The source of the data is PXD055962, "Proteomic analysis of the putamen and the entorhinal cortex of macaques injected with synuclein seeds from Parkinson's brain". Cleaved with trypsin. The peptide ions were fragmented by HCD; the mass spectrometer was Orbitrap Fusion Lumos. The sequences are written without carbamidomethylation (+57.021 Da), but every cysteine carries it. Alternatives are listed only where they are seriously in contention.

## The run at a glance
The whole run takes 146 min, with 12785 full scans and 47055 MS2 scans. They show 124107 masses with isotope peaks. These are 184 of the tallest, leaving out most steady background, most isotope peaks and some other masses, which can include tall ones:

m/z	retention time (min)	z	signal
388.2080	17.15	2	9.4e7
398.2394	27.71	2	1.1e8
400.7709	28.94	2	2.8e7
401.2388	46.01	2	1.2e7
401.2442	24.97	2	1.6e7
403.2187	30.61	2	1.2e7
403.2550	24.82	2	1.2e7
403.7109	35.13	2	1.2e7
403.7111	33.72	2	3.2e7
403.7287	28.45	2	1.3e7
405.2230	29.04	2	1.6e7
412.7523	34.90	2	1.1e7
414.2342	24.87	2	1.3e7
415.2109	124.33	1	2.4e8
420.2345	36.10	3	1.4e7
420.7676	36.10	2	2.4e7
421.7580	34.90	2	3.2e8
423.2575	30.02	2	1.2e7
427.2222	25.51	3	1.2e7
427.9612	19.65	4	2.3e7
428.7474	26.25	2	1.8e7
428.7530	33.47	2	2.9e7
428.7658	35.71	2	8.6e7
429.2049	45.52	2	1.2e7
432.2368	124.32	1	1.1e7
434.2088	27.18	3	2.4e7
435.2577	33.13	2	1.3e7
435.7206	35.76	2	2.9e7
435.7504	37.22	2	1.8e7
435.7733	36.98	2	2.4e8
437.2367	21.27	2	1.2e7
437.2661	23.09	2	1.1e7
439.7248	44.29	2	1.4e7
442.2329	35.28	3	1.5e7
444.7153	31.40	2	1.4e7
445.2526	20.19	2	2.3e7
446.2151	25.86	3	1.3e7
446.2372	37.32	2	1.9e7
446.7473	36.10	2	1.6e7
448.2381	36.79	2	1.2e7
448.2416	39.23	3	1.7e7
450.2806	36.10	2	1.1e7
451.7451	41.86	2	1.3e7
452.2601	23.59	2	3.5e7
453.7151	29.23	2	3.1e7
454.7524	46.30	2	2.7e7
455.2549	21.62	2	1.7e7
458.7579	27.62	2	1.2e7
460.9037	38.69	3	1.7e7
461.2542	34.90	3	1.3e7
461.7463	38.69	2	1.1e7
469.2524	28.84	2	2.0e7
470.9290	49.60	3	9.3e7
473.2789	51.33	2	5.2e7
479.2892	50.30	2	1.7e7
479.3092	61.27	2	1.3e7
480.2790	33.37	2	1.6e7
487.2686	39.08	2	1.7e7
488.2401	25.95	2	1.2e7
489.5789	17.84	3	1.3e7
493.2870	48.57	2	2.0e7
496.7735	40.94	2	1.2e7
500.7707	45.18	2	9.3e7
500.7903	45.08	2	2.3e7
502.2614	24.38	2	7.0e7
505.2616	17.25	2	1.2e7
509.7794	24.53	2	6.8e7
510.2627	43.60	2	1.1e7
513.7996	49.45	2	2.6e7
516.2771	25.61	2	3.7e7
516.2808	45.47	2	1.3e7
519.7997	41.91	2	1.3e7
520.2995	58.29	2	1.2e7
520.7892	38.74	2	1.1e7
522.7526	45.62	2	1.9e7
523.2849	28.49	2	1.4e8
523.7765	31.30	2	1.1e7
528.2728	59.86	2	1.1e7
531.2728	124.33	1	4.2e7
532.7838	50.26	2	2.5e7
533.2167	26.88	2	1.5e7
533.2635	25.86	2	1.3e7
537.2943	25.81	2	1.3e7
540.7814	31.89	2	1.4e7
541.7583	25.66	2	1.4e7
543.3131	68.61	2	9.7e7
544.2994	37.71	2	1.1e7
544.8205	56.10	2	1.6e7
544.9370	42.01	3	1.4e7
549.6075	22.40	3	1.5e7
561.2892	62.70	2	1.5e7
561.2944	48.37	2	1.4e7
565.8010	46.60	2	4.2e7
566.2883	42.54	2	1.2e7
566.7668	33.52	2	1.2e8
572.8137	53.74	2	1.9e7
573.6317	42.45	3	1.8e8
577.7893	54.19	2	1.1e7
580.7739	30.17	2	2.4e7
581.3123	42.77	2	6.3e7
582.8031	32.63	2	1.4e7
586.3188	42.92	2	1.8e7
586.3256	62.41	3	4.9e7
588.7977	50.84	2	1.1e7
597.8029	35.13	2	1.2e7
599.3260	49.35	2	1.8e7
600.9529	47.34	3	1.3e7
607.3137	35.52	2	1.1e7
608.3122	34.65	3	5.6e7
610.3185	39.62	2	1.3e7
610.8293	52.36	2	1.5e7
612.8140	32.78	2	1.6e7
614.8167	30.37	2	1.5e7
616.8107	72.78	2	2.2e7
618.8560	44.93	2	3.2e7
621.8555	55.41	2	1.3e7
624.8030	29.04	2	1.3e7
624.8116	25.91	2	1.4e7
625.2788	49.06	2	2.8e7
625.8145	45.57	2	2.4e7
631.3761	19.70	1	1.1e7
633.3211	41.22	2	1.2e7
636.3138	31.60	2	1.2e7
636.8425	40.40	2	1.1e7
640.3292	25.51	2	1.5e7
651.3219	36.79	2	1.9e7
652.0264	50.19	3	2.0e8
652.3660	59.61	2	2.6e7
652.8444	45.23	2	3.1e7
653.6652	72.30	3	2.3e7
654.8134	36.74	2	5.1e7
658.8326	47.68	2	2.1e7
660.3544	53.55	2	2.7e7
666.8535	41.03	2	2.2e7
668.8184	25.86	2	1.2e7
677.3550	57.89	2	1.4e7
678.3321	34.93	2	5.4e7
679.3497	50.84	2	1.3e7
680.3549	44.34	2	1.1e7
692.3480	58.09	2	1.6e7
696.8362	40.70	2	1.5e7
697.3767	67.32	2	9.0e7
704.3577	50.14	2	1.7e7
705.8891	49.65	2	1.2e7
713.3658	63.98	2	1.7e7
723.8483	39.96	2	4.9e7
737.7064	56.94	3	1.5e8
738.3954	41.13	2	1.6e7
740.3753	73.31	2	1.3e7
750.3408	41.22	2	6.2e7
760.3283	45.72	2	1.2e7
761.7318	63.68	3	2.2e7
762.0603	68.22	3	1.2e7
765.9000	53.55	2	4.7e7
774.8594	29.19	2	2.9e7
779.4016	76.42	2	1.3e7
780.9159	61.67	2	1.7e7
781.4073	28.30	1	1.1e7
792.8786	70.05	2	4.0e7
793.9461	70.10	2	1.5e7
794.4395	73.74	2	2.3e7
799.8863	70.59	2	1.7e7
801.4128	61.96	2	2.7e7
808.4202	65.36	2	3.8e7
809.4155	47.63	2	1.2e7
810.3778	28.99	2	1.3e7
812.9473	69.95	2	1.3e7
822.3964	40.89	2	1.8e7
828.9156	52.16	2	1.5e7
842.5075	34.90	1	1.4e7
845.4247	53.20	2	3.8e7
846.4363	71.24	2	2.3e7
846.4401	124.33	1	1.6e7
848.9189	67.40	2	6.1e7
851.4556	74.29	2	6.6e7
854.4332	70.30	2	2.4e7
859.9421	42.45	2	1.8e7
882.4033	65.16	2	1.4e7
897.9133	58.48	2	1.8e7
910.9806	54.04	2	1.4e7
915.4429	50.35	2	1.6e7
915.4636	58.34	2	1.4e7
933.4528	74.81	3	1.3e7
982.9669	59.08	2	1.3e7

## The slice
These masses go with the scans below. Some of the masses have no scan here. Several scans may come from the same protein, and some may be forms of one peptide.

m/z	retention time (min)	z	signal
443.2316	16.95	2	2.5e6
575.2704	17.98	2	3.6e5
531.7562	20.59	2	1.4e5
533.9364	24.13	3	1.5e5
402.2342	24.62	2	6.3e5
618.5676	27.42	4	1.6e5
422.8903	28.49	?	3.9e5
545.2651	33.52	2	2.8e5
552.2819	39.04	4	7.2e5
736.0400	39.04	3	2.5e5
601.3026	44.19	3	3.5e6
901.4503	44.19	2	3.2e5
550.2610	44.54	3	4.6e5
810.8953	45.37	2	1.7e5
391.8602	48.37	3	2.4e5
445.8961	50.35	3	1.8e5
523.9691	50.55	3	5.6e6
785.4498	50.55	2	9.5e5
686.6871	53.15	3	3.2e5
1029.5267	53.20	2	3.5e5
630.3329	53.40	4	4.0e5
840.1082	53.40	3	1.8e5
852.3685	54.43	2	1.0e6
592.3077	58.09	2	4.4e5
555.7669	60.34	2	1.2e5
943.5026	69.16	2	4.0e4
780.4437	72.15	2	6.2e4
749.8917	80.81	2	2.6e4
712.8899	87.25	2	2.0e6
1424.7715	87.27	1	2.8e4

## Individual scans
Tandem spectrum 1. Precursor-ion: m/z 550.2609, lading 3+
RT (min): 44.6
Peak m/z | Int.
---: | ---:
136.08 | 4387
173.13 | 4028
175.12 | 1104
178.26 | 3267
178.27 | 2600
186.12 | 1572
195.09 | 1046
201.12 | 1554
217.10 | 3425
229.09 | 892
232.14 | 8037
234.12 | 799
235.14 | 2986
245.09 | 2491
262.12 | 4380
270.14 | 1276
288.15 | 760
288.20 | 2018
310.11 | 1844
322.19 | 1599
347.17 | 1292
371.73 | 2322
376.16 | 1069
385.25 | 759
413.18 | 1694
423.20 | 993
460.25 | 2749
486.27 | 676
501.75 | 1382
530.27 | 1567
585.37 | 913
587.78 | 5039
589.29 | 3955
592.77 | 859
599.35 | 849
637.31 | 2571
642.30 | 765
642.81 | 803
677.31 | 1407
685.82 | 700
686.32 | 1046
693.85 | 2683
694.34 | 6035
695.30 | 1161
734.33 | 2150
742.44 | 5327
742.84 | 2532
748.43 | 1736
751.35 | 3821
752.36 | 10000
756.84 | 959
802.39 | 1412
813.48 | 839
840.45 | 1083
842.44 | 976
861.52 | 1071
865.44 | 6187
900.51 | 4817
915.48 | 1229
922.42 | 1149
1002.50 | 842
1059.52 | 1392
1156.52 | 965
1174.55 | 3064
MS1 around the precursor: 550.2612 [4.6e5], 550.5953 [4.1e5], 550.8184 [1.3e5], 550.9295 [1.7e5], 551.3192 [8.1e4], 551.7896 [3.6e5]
Call: FNNVDGHLYELDGR [secure]
From: Ubiquitin carboxyl-terminal hydrolase (UCHL1, A0A096MWM7, Papio anubis)
Annotation: 136.08 is imm Y, 175.12 is y1, 195.09 is int. GH, 229.09 is int. NN, 232.14 is y2, 234.12 is a2, 245.09 is b2-NH3, 262.12 is b2, 310.11 is int. DGH, 347.17 is y3, 376.16 is b3, 423.20 is int. DGHL, 460.25 is y4, 501.75 is y8^2, 530.27 is y9^2, 587.78 is y10^2, 589.29 is y5, 637.31 is y11^2, 642.81 is b11-H2O^2, 685.82 is y12-NH3^2, 686.32 is y12-NH3^2+i, 694.34 is y12^2, 742.84 is y13-NH3^2, 751.35 is y13^2, 752.36 is y6, 865.44 is y7, 1002.50 is y8, 1059.52 is y9, 1174.55 is y10

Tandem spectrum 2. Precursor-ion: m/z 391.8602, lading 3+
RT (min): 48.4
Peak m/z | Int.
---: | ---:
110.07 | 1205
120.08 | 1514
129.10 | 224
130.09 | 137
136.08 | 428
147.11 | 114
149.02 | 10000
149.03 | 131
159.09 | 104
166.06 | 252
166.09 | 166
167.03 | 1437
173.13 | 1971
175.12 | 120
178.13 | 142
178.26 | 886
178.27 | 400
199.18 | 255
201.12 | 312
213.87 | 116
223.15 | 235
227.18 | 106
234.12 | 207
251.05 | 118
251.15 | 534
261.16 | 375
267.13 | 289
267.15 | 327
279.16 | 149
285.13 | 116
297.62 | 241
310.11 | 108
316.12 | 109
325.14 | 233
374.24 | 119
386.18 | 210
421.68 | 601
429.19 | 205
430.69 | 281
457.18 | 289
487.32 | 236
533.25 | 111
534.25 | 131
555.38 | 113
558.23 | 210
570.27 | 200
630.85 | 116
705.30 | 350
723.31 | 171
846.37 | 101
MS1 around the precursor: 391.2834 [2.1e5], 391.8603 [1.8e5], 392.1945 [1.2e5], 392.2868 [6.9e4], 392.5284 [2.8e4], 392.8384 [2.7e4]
Call: SLLHGDFHTF [probable]
From: Amino acid transporter heavy chain SLC3A2 (SLC3A2, A0A2I3N0V4, Papio anubis)
Annotation: 110.07 is imm H, 120.08 is imm F, 166.09 is y1, 173.13 is a2, 201.12 is b2, 267.13 is y2, 310.11 is int. HGD, 386.18 is prec-NH3^3, 421.68 is y7-H2O^2, 430.69 is y7^2, 457.18 is int. HGDF, 533.25 is y4-H2O, 705.30 is y6-H2O, 723.31 is y6

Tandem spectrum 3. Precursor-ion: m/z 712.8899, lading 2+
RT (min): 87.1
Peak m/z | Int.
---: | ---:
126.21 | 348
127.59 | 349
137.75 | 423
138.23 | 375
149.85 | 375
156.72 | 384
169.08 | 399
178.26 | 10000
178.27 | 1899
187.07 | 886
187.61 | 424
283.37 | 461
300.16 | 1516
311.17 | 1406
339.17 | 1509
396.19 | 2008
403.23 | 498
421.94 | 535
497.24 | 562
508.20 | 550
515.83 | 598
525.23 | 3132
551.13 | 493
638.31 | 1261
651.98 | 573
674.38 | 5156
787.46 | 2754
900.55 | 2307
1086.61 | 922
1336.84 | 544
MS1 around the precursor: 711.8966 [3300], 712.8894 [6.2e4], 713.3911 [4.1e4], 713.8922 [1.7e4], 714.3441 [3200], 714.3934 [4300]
Call: (pyro)-QNLGELIGTLNAAK [probable]
From: Triosephosphate isomerase (A0A096NGJ9, Papio anubis)
Annotation: 187.07 is int. GE, 300.16 is int. LGE, 311.17 is a3, 339.17 is b3, 396.19 is b4, 403.23 is y4, 508.20 is b5-NH3, 525.23 is b5, 638.31 is b6, 674.38 is y7, 787.46 is y8, 900.55 is y9, 1086.61 is y11

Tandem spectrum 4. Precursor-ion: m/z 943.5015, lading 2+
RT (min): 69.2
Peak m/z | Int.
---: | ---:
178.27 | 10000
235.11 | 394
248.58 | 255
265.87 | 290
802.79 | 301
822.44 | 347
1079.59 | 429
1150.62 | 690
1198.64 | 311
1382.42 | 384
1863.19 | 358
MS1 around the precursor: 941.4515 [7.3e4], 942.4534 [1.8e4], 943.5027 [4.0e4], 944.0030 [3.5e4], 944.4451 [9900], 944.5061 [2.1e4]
Call: AYVTTSIASVAGLTAAAYR [uncertain]
From: NADH dehydrogenase [ubiquinone] 1 alpha subcomplex subunit 11 (NDUFA11, A0A0A0MU92, Papio anubis), if the peptide is right
Annotation: 235.11 is b2, 822.44 is y8, 1079.59 is y11, 1150.62 is y12

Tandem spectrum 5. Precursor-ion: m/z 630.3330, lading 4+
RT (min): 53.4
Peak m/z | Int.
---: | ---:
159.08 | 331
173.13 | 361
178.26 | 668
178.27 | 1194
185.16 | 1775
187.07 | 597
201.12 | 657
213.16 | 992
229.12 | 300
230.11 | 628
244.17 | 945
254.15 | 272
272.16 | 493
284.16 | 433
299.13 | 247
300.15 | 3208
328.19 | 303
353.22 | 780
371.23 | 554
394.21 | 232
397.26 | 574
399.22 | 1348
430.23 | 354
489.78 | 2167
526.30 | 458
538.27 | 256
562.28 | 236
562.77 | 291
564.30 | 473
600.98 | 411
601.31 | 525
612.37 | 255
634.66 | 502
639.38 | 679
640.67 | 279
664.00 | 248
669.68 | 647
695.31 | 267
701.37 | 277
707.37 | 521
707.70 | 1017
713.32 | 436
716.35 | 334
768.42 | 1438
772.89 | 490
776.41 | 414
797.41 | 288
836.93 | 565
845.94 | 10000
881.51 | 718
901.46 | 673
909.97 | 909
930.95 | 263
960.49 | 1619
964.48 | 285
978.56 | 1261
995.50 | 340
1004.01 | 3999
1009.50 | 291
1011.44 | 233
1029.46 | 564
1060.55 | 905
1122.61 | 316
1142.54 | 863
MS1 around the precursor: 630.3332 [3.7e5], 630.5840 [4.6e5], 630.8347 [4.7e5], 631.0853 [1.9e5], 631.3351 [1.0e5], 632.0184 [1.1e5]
Call: ADLVLSTQPGREEGSPLELEHLK [secure]
From: Amino acid transporter heavy chain SLC3A2 (SLC3A2, A0A2I3N0V4, Papio anubis)
Annotation: 159.08 is a2, 173.13 is int. LS-CO, 185.16 is int. LV-CO, 187.07 is b2, 201.12 is int. LS, 213.16 is int. LV, 229.12 is int. DL, 230.11 is int. TQ, 272.16 is a3, 300.15 is b3, 328.19 is int. DLV, 371.23 is a4, 397.26 is y3, 399.22 is b4, 430.23 is int. LSTQ, 489.78 is y8^2, 526.30 is y4, 564.30 is y15^3, 639.38 is y5, 640.67 is y17^3, 669.68 is y18^3, 707.37 is y19^3, 707.70 is y19^3+i, 768.42 is y6, 797.41 is y14^2, 836.93 is y15-H2O^2, 845.94 is y15^2, 881.51 is y7, 901.46 is y16-NH3^2, 909.97 is y16^2, 960.49 is y17^2, 978.56 is y8, 995.50 is y18-NH3^2, 1004.01 is y18^2, 1060.55 is y19^2, 1122.61 is y10

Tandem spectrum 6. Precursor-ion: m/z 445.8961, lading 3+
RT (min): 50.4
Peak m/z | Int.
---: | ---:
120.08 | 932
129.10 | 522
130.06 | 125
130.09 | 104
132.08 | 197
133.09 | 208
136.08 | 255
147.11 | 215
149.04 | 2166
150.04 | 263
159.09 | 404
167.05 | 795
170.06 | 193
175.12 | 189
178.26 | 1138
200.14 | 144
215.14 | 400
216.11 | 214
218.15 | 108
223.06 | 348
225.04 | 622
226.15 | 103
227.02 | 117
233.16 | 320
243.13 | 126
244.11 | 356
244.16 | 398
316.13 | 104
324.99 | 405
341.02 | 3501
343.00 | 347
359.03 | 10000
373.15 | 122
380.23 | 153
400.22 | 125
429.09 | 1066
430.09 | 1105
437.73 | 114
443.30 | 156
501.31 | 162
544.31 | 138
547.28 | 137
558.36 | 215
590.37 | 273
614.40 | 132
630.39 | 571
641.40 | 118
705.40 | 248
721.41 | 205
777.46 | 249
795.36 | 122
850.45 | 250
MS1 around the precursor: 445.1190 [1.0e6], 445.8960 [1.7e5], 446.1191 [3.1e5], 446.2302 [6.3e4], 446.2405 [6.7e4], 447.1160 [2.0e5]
Call: LEGWEMFAKPK [probable]
From: NADH dehydrogenase [ubiquinone] 1 alpha subcomplex subunit 11 (NDUFA11, A0A0A0MU92, Papio anubis)
Annotation: 120.08 is imm F, 129.10 is y1-H2O, 130.09 is y1-NH3, 147.11 is y1, 159.09 is imm W, 215.14 is a2, 226.15 is y2-H2O, 243.13 is b2, 244.16 is y2, 443.30 is y4, 547.28 is y9^2, 590.37 is y5, 721.41 is y6, 850.45 is y7

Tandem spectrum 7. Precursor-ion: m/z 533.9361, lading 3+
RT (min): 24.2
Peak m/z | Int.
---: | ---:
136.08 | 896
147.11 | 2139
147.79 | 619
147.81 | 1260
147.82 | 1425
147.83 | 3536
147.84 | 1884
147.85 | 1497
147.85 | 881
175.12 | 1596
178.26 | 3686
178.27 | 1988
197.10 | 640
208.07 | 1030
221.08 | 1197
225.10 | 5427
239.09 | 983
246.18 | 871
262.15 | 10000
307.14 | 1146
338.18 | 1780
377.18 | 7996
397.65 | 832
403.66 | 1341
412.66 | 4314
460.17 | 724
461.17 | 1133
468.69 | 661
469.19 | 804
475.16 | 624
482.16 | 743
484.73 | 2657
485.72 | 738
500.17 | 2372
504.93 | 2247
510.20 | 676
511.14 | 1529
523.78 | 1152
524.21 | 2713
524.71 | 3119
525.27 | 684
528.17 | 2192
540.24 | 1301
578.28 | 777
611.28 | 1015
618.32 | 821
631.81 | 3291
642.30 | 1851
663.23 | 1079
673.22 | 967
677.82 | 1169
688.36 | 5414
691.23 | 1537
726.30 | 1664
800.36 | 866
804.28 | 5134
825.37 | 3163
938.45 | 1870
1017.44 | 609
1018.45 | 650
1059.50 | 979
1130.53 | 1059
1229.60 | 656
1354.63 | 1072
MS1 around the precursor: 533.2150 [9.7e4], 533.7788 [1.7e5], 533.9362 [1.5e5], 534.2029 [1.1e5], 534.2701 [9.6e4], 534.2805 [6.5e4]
Call: SHISETRDEVEAVK [probable]
From: Guanine deaminase (GDA, A0A096P1R9, Papio anubis)
Annotation: 147.11 is y1, 197.10 is a2, 225.10 is b2, 246.18 is y2, 338.18 is b3, 504.93 is y13^3, 523.78 is y9^2, 631.81 is y11^2, 642.30 is b11^2, 677.82 is b12^2, 688.36 is y12^2, 1354.63 is b12

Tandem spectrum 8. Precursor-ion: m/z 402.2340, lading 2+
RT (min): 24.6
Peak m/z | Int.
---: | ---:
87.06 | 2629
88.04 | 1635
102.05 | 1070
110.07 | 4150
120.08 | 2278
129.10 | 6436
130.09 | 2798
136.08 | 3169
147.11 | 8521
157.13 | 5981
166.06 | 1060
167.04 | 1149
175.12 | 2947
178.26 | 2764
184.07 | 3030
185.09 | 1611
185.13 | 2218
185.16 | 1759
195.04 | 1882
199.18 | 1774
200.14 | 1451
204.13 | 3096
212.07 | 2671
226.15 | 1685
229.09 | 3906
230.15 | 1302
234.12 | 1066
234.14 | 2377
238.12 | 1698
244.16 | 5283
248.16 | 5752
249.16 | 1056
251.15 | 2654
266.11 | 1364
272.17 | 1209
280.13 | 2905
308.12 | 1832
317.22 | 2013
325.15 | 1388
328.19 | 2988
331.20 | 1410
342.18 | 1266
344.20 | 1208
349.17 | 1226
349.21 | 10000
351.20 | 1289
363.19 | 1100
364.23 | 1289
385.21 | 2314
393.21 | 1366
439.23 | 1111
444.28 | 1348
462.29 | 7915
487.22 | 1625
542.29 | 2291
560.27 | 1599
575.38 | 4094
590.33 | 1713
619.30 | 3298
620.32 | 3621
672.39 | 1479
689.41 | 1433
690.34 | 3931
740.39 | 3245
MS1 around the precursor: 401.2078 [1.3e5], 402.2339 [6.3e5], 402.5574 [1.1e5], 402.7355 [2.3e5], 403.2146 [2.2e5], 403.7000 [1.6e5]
Call: NNLLTTK [secure]
From: Guanine deaminase (GDA, A0A096P1R9, Papio anubis)
Annotation: 87.06 is a1, 129.10 is y1-H2O, 130.09 is y1-NH3, 147.11 is y1, 212.07 is b2-NH3, 229.09 is b2, 230.15 is y2-H2O, 248.16 is y2, 325.15 is b3-NH3, 331.20 is y3-H2O, 342.18 is b3, 349.21 is y3, 444.28 is y4-H2O, 462.29 is y4, 575.38 is y5, 672.39 is y6-NH3, 689.41 is y6

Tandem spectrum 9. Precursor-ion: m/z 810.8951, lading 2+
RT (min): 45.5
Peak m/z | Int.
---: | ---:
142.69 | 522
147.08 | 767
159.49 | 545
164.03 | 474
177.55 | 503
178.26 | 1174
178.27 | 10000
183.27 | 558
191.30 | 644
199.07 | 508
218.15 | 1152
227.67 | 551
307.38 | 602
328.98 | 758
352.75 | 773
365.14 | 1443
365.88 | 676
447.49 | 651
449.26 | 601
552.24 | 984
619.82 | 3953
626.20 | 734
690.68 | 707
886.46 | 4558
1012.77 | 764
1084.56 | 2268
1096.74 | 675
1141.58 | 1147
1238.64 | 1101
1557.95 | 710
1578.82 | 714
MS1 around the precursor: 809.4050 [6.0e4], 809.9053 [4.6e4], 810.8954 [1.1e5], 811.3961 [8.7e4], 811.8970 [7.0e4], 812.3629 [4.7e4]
Call: (pyro)-QPSSPGPTPQNLSEAK [probable]
From: Alpha-1-syntrophin (CDK5RAP1, A0A8I5N6C2, Papio anubis)
Annotation: 218.15 is y2, 365.14 is b4-H2O, 619.82 is y12^2, 886.46 is y8, 1084.56 is y10, 1141.58 is y11, 1238.64 is y12

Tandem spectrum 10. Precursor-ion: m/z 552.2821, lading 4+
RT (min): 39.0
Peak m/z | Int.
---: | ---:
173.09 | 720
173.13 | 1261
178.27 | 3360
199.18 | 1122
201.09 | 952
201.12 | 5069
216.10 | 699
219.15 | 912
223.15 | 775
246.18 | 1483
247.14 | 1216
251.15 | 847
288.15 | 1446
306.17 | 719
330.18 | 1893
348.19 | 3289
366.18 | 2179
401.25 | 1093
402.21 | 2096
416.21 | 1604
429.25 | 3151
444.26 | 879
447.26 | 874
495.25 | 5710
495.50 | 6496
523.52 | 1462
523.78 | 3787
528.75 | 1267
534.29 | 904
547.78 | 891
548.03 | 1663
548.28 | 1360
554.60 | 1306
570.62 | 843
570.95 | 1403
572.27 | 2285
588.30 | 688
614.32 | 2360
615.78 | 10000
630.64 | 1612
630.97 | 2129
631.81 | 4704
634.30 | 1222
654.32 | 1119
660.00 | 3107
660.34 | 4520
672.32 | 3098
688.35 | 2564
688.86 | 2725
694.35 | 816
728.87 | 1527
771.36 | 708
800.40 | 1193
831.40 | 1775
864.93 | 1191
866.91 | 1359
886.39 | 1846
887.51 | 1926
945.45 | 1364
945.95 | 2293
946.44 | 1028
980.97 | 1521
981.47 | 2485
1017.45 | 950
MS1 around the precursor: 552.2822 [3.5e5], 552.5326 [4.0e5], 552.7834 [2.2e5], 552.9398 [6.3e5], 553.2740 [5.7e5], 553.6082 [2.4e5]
Against scan 7, this peptide measures about 606.31 Da heavier. Recurring here: that scan's y2, y9^2, y11^2 and y12^2. Shifted by that mass, divided by the ion's charge: that scan's b11^2 to 945.45 (b16^2 here), b12^2 to 980.97 (b17^2 here).
Call: DLHIQSHISETRDEVEAVK [secure]
From: Guanine deaminase (GDA, A0A096P1R9, Papio anubis)
Annotation: 201.12 is a2, 246.18 is y2, 366.18 is b3, 416.21 is b7^2, 495.25 is y17^4, 495.50 is y17^4+i, 523.52 is y18^4, 523.78 is y9^2, 547.78 is prec-H2O^4, 548.03 is prec-NH3^4, 548.28 is prec-NH3^4+i, 554.60 is b14^3, 588.30 is y10^2, 614.32 is y16^3, 630.64 is b16^3, 630.97 is b16^3+i, 631.81 is y11^2, 654.32 is b17^3, 660.00 is y17^3, 660.34 is y17^3+i, 688.35 is y12^2, 688.86 is y12^2+i, 694.35 is b6, 800.40 is y14^2, 945.45 is b16^2, 945.95 is b16^2+i, 980.97 is b17^2, 981.47 is b17^2+i

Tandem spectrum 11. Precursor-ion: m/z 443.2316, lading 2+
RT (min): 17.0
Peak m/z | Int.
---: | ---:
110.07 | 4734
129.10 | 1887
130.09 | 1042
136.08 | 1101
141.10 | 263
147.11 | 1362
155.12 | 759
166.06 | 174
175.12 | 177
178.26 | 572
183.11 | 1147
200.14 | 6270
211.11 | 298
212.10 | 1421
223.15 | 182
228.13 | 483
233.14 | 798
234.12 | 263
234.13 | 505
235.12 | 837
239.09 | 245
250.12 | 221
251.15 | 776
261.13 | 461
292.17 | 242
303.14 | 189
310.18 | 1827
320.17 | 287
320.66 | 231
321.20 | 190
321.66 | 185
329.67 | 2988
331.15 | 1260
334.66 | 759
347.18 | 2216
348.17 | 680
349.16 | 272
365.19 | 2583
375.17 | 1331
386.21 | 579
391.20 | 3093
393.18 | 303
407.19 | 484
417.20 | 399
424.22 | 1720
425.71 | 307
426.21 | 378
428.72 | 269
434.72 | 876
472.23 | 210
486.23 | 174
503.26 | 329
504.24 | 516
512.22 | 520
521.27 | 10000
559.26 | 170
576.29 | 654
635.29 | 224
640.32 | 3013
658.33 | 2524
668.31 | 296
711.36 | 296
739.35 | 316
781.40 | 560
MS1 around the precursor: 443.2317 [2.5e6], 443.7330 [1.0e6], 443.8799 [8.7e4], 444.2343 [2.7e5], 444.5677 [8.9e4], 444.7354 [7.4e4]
Call: NLHPNYK [secure]
From: Guanine deaminase (GDA, A0A096P1R9, Papio anubis)
Annotation: 110.07 is imm H, 129.10 is y1-H2O, 130.09 is y1-NH3, 136.08 is imm Y, 147.11 is y1, 200.14 is a2, 211.11 is b2-NH3, 212.10 is int. PN, 223.15 is int. LH-CO, 228.13 is b2, 235.12 is int. HP, 251.15 is int. LH, 292.17 is y2-H2O, 310.18 is y2, 329.67 is y5^2, 347.18 is b3-H2O, 348.17 is b3-NH3, 349.16 is int. HPN, 365.19 is b3, 375.17 is int. PNY, 386.21 is y6^2, 407.19 is y3-NH3, 424.22 is y3, 434.72 is prec-NH3^2, 503.26 is y4-H2O, 504.24 is y4-NH3, 512.22 is int. HPNY, 521.27 is y4, 559.26 is b5-NH3, 576.29 is b5, 658.33 is y5, 711.36 is a6, 739.35 is b6

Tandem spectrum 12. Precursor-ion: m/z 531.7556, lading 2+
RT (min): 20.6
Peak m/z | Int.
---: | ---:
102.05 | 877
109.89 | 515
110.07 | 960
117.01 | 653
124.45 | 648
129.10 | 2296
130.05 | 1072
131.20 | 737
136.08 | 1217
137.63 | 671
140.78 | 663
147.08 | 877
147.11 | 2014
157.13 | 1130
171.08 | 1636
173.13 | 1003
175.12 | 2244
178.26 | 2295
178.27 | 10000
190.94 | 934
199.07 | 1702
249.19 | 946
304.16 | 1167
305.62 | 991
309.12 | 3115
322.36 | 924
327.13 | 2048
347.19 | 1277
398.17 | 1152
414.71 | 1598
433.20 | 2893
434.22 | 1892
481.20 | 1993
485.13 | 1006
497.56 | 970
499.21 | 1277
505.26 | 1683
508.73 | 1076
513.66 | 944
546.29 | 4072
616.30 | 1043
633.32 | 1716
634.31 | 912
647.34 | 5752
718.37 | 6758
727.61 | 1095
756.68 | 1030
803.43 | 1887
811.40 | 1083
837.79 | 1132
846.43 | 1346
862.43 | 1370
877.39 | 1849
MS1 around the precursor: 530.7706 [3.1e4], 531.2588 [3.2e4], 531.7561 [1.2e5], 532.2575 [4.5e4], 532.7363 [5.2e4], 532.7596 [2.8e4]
Call: ESQATLEER [secure]
From: Protein O-GlcNAcase (OGA, A0A096P6C8, Papio anubis)
Annotation: 102.05 is a1, 175.12 is y1, 199.07 is b2-H2O, 304.16 is y2, 327.13 is b3-H2O, 398.17 is b4-H2O, 414.71 is y7-H2O^2, 433.20 is y3, 499.21 is b5-H2O, 546.29 is y4, 647.34 is y5, 718.37 is y6, 846.43 is y7

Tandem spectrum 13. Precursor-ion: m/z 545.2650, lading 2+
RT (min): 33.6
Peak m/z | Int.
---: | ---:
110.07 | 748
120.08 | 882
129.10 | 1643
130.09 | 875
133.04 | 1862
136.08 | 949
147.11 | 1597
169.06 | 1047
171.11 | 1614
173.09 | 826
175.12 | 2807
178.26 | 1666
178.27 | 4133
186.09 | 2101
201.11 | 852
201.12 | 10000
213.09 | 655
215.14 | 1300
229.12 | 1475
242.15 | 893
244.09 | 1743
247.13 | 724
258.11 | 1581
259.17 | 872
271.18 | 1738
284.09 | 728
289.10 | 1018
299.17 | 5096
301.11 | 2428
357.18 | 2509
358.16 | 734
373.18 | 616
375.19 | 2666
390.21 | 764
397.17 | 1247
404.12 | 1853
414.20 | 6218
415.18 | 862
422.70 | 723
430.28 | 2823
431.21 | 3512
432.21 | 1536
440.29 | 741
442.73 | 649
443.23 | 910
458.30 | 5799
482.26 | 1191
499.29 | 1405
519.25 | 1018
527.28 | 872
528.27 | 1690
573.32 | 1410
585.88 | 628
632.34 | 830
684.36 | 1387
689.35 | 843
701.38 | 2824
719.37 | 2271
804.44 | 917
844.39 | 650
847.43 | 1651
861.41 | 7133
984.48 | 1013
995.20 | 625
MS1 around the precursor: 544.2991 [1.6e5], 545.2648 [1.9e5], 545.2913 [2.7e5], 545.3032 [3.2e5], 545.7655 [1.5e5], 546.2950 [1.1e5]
Call: DLCQDPTIK [secure]
From: ADP-ribosyl cyclase/cyclic ADP-ribose hydrolase 1 (CD38, A0A8I5R0M0, Papio anubis)
Annotation: 129.10 is y1-H2O, 130.09 is y1-NH3, 133.04 is imm C(cam), 147.11 is y1, 201.12 is a2, 229.12 is b2, 404.12 is int. CQD, 422.70 is y7-NH3^2, 431.21 is y7^2, 440.29 is y4-H2O, 458.30 is y4, 573.32 is y5, 684.36 is y6-NH3, 701.38 is y6, 861.41 is y7
Probably mixed in: AGLQSLEASGR, 2+, precursor 544.79. Ions: 175.12 is y1, 242.15 is b3, 390.21 is y4, 519.25 is y5, 632.34 is y6, 719.37 is y7, 847.43 is y8

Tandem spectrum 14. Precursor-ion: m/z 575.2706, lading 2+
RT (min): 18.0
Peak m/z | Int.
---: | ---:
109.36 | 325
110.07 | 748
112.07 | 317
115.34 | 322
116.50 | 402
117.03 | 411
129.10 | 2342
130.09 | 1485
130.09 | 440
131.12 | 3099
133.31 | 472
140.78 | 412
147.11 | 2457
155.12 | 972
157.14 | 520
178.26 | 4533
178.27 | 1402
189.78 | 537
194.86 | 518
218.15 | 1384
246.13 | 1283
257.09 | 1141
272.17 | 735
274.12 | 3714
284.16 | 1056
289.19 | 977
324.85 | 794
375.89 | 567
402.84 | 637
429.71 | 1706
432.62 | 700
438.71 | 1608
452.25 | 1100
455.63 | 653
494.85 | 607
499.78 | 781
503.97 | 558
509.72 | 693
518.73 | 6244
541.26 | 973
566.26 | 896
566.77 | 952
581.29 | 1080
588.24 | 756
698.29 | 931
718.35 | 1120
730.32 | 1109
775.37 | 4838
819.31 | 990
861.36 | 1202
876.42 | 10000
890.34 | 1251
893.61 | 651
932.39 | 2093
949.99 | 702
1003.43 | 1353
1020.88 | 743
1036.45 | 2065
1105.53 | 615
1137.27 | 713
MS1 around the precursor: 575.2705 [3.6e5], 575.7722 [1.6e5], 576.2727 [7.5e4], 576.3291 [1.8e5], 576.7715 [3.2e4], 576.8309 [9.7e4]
Call: LCTGHEYAAK [secure]
From: calcium/calmodulin-dependent protein kinase (CAMK2B, A0A2I3MYF7, Papio anubis)
Annotation: 110.07 is imm H, 129.10 is y1-H2O, 130.09 is y1-NH3, 147.11 is y1, 218.15 is y2, 246.13 is a2, 274.12 is b2, 289.19 is y3, 429.71 is y8-H2O^2, 438.71 is y8^2, 452.25 is y4, 509.72 is y9-H2O^2, 518.73 is y9^2, 566.26 is prec-H2O^2, 566.77 is prec-H2O^2+i, 581.29 is y5, 698.29 is b6, 718.35 is y6, 775.37 is y7, 861.36 is b7, 876.42 is y8, 932.39 is b8, 1003.43 is b9, 1036.45 is y9

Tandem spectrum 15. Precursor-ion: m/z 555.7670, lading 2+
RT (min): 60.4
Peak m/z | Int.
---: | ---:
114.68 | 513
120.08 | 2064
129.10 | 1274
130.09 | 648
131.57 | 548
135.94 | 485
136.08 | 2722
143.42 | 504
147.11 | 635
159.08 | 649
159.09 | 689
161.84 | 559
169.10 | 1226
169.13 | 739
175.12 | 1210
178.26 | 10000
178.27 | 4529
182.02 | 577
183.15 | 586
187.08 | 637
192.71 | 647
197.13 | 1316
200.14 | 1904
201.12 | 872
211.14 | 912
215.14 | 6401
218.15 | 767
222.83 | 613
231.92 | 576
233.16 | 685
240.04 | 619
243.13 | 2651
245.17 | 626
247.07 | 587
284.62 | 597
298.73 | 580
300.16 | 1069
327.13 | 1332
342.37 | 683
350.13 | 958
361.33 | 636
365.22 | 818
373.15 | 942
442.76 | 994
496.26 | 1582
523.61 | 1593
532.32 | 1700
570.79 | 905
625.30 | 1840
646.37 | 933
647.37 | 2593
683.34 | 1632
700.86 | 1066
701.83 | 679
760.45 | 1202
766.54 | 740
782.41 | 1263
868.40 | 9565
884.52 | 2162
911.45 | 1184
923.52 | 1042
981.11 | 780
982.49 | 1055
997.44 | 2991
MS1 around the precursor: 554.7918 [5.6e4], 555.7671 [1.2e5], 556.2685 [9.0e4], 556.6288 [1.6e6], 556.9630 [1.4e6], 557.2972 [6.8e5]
Compared with scan 6, the neutral mass is about 225.15 Da lighter. Recurring here: scan 6's b2 and y1. Moved by the same mass: that scan's y4 to 218.15 (y2 here), y5 to 365.22 (y3 here), y6 to 496.26 (y4 here), y7 to 625.30 (y5 here).
Call: LEGWEMFAK [secure]
From: NADH dehydrogenase [ubiquinone] 1 alpha subcomplex subunit 11 (NDUFA11, A0A0A0MU92, Papio anubis)
Annotation: 120.08 is imm F, 129.10 is y1-H2O, 130.09 is y1-NH3, 147.11 is y1, 159.09 is imm W, 200.14 is y2-H2O, 201.12 is y2-NH3, 215.14 is a2, 218.15 is y2, 243.13 is b2, 300.16 is b3, 365.22 is y3, 373.15 is int. EGW, 496.26 is y4, 625.30 is y5, 868.40 is y7, 997.44 is y8

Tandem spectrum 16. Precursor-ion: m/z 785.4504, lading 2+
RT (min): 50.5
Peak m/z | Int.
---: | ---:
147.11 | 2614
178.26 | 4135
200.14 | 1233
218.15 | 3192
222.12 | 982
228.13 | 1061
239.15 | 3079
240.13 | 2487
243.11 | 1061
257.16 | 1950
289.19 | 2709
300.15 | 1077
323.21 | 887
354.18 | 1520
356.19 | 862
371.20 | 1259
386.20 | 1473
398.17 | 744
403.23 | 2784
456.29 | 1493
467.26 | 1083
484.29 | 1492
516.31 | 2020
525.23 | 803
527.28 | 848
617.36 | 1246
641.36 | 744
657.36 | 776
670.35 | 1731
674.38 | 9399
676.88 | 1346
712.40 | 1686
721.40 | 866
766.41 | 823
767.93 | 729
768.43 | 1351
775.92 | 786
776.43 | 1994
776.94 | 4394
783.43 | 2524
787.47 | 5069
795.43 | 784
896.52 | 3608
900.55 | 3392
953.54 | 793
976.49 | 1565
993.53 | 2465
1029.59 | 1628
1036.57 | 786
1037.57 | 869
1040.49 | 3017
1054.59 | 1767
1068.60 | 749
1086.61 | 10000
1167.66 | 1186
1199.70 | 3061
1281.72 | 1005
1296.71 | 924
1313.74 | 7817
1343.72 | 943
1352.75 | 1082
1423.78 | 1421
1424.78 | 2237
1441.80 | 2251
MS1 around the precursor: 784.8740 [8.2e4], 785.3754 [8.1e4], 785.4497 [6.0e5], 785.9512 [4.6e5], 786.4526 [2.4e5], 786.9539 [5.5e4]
Relative to scan 3, this peptide measures about 145.12 Da heavier. The peaks in common include scan 3's y4, y7, y8, y9 and y11. Shifted by that mass: scan 3's b3 to 484.29 (b4 here), b5 to 670.35 (b6 here), b6 to 783.43 (b7 here).
Call: KQNLGELIGTLNAAK [secure]
From: Triosephosphate isomerase (A0A096NGJ9, Papio anubis)
Annotation: 147.11 is y1, 200.14 is y2-H2O, 218.15 is y2, 228.13 is int. NL, 239.15 is b2-H2O, 240.13 is b2-NH3, 243.11 is int. QN, 257.16 is b2, 289.19 is y3, 300.15 is int. LGE, 354.18 is b3-NH3, 356.19 is int. QNL, 371.20 is b3, 386.20 is y4-NH3, 403.23 is y4, 456.29 is a4, 467.26 is b4-NH3, 484.29 is b4, 516.31 is y5, 617.36 is y6, 641.36 is b12^2, 657.36 is y7-NH3, 670.35 is b6, 674.38 is y7, 676.88 is b13^2, 712.40 is b14^2, 721.40 is y14^2, 766.41 is b7-NH3, 776.94 is prec-NH3^2, 783.43 is b7, 787.47 is y8, 896.52 is b8, 900.55 is y9, 953.54 is b9, 1029.59 is y10, 1036.57 is b10-H2O, 1037.57 is b10-NH3, 1054.59 is b10, 1068.60 is y11-H2O, 1086.61 is y11, 1167.66 is b11, 1199.70 is y12, 1281.72 is b12, 1296.71 is y13-NH3, 1313.74 is y13, 1352.75 is b13, 1423.78 is b14, 1424.78 is y14-NH3, 1441.80 is y14

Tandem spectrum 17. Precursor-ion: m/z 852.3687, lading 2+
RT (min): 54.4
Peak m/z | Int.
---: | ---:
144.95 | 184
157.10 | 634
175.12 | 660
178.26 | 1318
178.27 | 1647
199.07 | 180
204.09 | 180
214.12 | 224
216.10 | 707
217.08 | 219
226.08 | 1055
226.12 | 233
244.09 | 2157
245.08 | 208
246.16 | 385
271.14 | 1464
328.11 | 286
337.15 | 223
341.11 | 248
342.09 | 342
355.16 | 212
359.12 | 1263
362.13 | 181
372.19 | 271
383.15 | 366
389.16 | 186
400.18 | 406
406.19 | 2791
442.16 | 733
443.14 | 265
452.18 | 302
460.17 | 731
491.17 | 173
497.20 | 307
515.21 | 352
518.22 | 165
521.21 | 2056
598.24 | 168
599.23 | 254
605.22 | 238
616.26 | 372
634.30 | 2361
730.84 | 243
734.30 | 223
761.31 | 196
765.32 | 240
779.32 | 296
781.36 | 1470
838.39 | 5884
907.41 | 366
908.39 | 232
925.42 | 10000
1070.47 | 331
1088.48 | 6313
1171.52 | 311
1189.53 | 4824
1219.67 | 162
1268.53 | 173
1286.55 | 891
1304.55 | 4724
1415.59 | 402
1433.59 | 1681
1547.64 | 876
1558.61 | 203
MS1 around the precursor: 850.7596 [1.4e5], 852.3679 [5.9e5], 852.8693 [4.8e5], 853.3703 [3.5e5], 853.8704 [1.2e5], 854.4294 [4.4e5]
Call: GVNEDTYSGFLDCAR [secure]
From: Mitochondrial glutamate carrier 1 (SLC25A22, A0A096MQF1, Papio anubis)
Annotation: 157.10 is b2, 175.12 is y1, 199.07 is int. DT-H2O, 214.12 is int. VN, 216.10 is int. NE-CO, 217.08 is int. DT, 226.08 is int. NE-H2O, 244.09 is int. NE, 245.08 is int. ED, 246.16 is y2, 271.14 is b3, 341.11 is int. NED-H2O, 359.12 is int. NED, 372.19 is a4, 383.15 is b4-NH3, 389.16 is y3-NH3, 400.18 is b4, 406.19 is y3, 460.17 is int. NEDT, 497.20 is b5-H2O, 515.21 is b5, 521.21 is y4, 598.24 is b6-H2O, 599.23 is b6-NH3, 616.26 is b6, 634.30 is y5, 761.31 is b7-H2O, 765.32 is y13-H2O^2, 779.32 is b7, 781.36 is y6, 838.39 is y7, 907.41 is y8-H2O, 908.39 is y8-NH3, 925.42 is y8, 1070.47 is y9-H2O, 1088.48 is y9, 1171.52 is y10-H2O, 1189.53 is y10, 1286.55 is y11-H2O, 1304.55 is y11, 1415.59 is y12-H2O, 1433.59 is y12, 1547.64 is y13

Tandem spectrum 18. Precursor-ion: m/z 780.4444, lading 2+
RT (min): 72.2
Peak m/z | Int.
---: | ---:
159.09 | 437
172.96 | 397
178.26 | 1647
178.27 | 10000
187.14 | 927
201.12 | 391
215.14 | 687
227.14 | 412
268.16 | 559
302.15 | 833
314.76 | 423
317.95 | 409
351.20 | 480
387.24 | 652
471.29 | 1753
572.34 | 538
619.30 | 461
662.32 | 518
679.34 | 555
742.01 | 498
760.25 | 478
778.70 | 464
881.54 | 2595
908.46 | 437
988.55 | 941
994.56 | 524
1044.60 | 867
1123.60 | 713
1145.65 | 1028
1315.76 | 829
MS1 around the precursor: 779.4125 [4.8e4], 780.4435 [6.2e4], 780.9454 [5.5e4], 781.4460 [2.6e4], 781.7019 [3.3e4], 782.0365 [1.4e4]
Call: FPGITYPVLTPNLK [secure]
From: Hydroxymethylglutaryl-CoA lyase, mitochondrial (HMGCL, A0A2I3N4W3, Papio anubis)
Annotation: 268.16 is int. PGI, 302.15 is b3, 471.29 is y4, 572.34 is y5, 679.34 is b6, 881.54 is y8, 988.55 is b9, 1044.60 is y9, 1145.65 is y10, 1315.76 is y12

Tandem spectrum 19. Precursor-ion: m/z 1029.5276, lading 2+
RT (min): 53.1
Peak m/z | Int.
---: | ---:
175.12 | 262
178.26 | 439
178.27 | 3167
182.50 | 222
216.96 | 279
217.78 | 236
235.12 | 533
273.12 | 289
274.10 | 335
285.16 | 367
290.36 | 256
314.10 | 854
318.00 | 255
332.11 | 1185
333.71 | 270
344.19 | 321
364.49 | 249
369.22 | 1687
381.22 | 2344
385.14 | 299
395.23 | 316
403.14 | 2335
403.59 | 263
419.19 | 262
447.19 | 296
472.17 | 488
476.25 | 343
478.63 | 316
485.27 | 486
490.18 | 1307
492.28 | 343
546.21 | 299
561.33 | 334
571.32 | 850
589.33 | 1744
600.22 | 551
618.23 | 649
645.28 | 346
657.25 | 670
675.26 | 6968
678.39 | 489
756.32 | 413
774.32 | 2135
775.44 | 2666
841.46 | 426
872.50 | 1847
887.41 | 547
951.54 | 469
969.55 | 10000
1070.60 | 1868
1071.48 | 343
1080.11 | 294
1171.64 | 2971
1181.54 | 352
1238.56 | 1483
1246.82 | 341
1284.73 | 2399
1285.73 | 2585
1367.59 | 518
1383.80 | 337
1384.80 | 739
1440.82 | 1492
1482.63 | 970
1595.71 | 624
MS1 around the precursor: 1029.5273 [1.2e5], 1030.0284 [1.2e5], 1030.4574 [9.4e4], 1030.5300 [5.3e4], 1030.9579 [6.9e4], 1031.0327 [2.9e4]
Call: (ac)-SSDASQGVITTPPPPSIPHK [secure]
From: Adducin 3 (ADD3, A0A8I5NGE0, Papio anubis)
Annotation: 235.12 is int. PH, 273.12 is int. SQG, 274.10 is int. SDA, 285.16 is int. QGV, 314.10 is b3-H2O, 332.11 is b3, 381.22 is y3, 385.14 is b4-H2O, 395.23 is int. PPSI, 403.14 is b4, 472.17 is b5-H2O, 490.18 is b5, 492.28 is int. PPPSI, 589.33 is int. PPPPSI, 600.22 is b6-H2O, 618.23 is b6, 657.25 is b7-H2O, 675.26 is b7, 678.39 is y6, 756.32 is b8-H2O, 774.32 is b8, 775.44 is y7, 872.50 is y8, 887.41 is b9, 951.54 is y9-H2O, 969.55 is y9, 1070.60 is y10, 1171.64 is y11, 1284.73 is y12, 1285.73 is y12+i, 1383.80 is y13, 1440.82 is y14
Probably mixed in: ESTFLDEGPDDEQEVPPR, 2+, precursor 1030.46. Ions: 175.12 is y1, 369.22 is y3, 1181.54 is y10, 1238.56 is y11, 1482.63 is y13, 1595.71 is y14

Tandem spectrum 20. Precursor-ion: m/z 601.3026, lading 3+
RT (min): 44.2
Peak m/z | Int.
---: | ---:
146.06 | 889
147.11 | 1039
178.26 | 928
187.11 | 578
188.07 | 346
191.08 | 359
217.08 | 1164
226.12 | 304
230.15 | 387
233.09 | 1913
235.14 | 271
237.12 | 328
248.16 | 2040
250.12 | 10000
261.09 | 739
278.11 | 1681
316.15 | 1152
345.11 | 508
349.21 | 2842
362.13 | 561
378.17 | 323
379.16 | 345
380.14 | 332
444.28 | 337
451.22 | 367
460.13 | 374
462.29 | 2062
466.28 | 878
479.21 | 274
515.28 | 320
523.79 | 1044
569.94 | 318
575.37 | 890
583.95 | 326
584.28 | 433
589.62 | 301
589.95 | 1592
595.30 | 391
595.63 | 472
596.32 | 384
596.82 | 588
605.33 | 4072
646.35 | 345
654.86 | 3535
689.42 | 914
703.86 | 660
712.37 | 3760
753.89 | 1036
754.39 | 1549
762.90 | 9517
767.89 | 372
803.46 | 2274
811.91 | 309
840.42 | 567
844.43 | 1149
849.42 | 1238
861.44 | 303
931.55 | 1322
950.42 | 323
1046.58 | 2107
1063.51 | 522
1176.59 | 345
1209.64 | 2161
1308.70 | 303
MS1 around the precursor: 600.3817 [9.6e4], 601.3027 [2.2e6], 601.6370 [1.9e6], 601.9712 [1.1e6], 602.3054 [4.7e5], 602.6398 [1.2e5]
Against scan 8, the neutral mass is about 998.43 Da heavier. Shared peaks include that scan's y1, y2, y3, y4, y5 and y6.
Call: NYTDVYDKNNLLTTK [secure]
From: Guanine deaminase (GDA, A0A096P1R9, Papio anubis)
Annotation: 147.11 is y1, 217.08 is int. TD, 230.15 is y2-H2O, 248.16 is y2, 250.12 is a2, 261.09 is b2-NH3, 278.11 is b2, 316.15 is int. TDV, 349.21 is y3, 362.13 is b3-NH3, 378.17 is int. DVY, 379.16 is b3, 380.14 is int. YTD, 444.28 is y4-H2O, 462.29 is y4, 466.28 is y8^2, 479.21 is int. YTDV, 515.28 is y9-NH3^2, 523.79 is y9^2, 575.37 is y5, 595.30 is prec-H2O^3, 595.63 is prec-NH3^3, 596.32 is y10-H2O^2, 596.82 is y10-NH3^2, 605.33 is y10^2, 646.35 is y11-NH3^2, 654.86 is y11^2, 689.42 is y6, 703.86 is y12-NH3^2, 712.37 is y12^2, 753.89 is y13-H2O^2, 754.39 is y13-NH3^2, 762.90 is y13^2, 803.46 is y7, 844.43 is y14^2, 931.55 is y8, 1046.58 is y9, 1209.64 is y10, 1308.70 is y11

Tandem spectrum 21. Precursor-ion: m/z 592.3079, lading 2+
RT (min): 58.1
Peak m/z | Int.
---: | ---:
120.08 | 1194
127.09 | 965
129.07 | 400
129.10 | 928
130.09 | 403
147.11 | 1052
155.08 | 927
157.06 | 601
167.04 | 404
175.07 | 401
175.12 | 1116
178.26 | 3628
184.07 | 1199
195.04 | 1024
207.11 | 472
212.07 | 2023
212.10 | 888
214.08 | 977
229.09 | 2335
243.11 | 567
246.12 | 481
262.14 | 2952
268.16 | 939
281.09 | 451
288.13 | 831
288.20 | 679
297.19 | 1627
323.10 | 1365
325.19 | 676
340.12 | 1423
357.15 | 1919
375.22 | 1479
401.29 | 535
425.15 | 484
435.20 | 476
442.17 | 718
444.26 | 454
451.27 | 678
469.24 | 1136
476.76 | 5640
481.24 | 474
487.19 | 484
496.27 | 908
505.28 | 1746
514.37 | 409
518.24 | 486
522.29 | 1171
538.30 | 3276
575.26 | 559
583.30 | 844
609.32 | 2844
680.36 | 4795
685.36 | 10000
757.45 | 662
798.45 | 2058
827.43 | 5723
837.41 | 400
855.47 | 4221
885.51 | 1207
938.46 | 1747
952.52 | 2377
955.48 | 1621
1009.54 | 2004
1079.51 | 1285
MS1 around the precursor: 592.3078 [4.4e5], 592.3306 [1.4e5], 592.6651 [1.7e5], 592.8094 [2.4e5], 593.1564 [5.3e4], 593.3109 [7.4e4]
Call: SSGPGLFSYIR [secure]
From: Amino acid transporter heavy chain SLC3A2 (SLC3A2, A0A2I3N0V4, Papio anubis)
Annotation: 120.08 is imm F, 127.09 is int. GP-CO, 155.08 is int. GP, 157.06 is b2-H2O, 175.07 is b2, 175.12 is y1, 212.10 is int. GPG, 214.08 is b3-H2O, 268.16 is int. PGL, 288.20 is y2, 325.19 is int. GPGL, 451.27 is y3, 476.76 is y8^2, 481.24 is b6-H2O, 496.27 is y9-H2O^2, 505.28 is y9^2, 538.30 is y4, 583.30 is prec-H2O^2, 685.36 is y5, 798.45 is y6, 855.47 is y7, 952.52 is y8, 1009.54 is y9

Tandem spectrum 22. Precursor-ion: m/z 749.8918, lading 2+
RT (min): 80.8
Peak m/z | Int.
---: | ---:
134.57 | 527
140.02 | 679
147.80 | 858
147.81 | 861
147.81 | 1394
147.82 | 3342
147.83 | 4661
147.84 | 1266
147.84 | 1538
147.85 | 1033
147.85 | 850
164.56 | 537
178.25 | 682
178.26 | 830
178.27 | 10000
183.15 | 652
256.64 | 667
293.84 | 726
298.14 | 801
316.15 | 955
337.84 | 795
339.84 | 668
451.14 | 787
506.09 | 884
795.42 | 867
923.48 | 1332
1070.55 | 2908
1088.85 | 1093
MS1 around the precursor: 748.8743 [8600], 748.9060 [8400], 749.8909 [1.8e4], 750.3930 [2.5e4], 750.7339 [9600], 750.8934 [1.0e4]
Call: EVSIFGAASELFTK [probable]
From: Hydroxymethylglutaryl-CoA lyase, mitochondrial (HMGCL, A0A2I3N4W3, Papio anubis)
Annotation: 298.14 is b3-H2O, 316.15 is b3, 795.42 is y7, 923.48 is y9, 1070.55 is y10

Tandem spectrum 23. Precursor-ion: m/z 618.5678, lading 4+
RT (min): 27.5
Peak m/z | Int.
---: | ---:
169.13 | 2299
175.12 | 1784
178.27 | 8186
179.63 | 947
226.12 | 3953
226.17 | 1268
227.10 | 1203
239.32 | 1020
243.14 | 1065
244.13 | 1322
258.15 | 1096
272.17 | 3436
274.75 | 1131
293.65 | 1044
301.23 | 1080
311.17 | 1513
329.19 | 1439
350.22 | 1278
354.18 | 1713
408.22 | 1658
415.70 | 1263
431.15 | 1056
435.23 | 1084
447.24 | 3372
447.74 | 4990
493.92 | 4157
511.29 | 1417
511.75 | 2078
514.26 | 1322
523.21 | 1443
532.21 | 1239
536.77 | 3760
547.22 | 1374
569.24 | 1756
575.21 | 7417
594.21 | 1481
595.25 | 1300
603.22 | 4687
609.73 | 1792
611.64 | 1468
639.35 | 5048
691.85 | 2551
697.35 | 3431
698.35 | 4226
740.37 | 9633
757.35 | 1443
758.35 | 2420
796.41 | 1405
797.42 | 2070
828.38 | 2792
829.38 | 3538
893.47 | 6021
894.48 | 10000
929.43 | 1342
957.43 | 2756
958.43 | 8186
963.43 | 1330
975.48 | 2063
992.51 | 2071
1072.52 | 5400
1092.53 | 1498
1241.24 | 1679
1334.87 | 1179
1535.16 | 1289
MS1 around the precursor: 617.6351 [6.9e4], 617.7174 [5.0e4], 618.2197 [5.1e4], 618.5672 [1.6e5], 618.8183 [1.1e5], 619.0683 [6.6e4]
Call: DKAPVQPQQPPAAAPGGTDEKPSGK [probable]
From: 26S proteasome non-ATPase regulatory subunit 2 (PSMD2, A0A2I3MC55, Papio anubis)
Annotation: 226.12 is b2-H2O, 227.10 is b2-NH3, 244.13 is b2, 311.17 is b6-H2O^2, 354.18 is int. QPQ, 408.22 is int. PPAAA, 493.92 is y16^3, 511.29 is b5, 536.77 is y11^2, 611.64 is y19^3, 639.35 is b6, 691.85 is y15^2, 740.37 is y16^2, 975.48 is y10, 992.51 is b9, 1072.52 is y11
Probably mixed in: LREDENAEPVGTTYQK, 3+, precursor 617.30. Ions: 514.26 is b4, 697.35 is y6, 757.35 is b6, 796.41 is y7, 828.38 is b7, 893.47 is y8, 957.43 is b8

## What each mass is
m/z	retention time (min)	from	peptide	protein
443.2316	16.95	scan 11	NLHPNYK	GDA
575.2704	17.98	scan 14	LCTGHEYAAK	CAMK2B
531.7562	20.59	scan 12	ESQATLEER	OGA
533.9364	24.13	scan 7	SHISETRDEVEAVK	GDA
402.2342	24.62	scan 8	NNLLTTK	GDA
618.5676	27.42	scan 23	DKAPVQPQQPPAAAPGGTDEKPSGK	PSMD2
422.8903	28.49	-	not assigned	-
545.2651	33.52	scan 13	DLCQDPTIK	CD38
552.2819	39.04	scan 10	DLHIQSHISETRDEVEAVK	GDA
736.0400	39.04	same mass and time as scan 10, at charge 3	DLHIQSHISETRDEVEAVK	GDA
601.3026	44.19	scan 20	NYTDVYDKNNLLTTK	GDA
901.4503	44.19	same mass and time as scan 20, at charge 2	NYTDVYDKNNLLTTK	GDA
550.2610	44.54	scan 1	FNNVDGHLYELDGR	UCHL1
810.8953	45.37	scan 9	(pyro)-QPSSPGPTPQNLSEAK	CDK5RAP1
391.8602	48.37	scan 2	SLLHGDFHTF	SLC3A2
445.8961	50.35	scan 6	LEGWEMFAKPK	NDUFA11
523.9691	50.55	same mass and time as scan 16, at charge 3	KQNLGELIGTLNAAK	Triosephosphate isomerase (A0A096NGJ9)
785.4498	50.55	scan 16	KQNLGELIGTLNAAK	Triosephosphate isomerase (A0A096NGJ9)
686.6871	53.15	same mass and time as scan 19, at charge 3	(ac)-SSDASQGVITTPPPPSIPHK	ADD3
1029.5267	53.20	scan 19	(ac)-SSDASQGVITTPPPPSIPHK	ADD3
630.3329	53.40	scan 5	ADLVLSTQPGREEGSPLELEHLK	SLC3A2
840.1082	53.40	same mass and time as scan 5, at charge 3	ADLVLSTQPGREEGSPLELEHLK	SLC3A2
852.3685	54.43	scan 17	GVNEDTYSGFLDCAR	SLC25A22
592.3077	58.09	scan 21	SSGPGLFSYIR	SLC3A2
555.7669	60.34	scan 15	LEGWEMFAK	NDUFA11
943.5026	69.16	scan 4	AYVTTSIASVAGLTAAAYR (uncertain)	NDUFA11, if the peptide is right
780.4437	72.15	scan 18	FPGITYPVLTPNLK	HMGCL
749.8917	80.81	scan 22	EVSIFGAASELFTK	HMGCL
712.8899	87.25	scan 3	(pyro)-QNLGELIGTLNAAK	Triosephosphate isomerase (A0A096NGJ9)
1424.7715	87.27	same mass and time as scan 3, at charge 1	(pyro)-QNLGELIGTLNAAK	Triosephosphate isomerase (A0A096NGJ9)

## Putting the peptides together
- Scans 2, 5 and 21: 3 peptides of Amino acid transporter heavy chain SLC3A2 (SLC3A2, A0A2I3N0V4, Papio anubis). These scans cover residues 505-525 and 563-585 of its 600 residues.
- Scans 3 and 16: 2 peptides of Triosephosphate isomerase (A0A096NGJ9, Papio anubis). These scans cover residues 56-70 of its 286 residues.
- Scans 6 and 15: 2 peptides of NADH dehydrogenase [ubiquinone] 1 alpha subcomplex subunit 11 (NDUFA11, A0A0A0MU92, Papio anubis). These scans cover residues 130-140 of its 141 residues. Scan 4 may belong here too.
- Scans 7, 8, 10, 11 and 20: 5 peptides of Guanine deaminase (GDA, A0A096P1R9, Papio anubis). These scans cover residues 234-274 of its 472 residues.
- Scans 18 and 22: 2 peptides of Hydroxymethylglutaryl-CoA lyase, mitochondrial (HMGCL, A0A2I3N4W3, Papio anubis). These scans cover residues 98-111 and 123-136 of its 355 residues.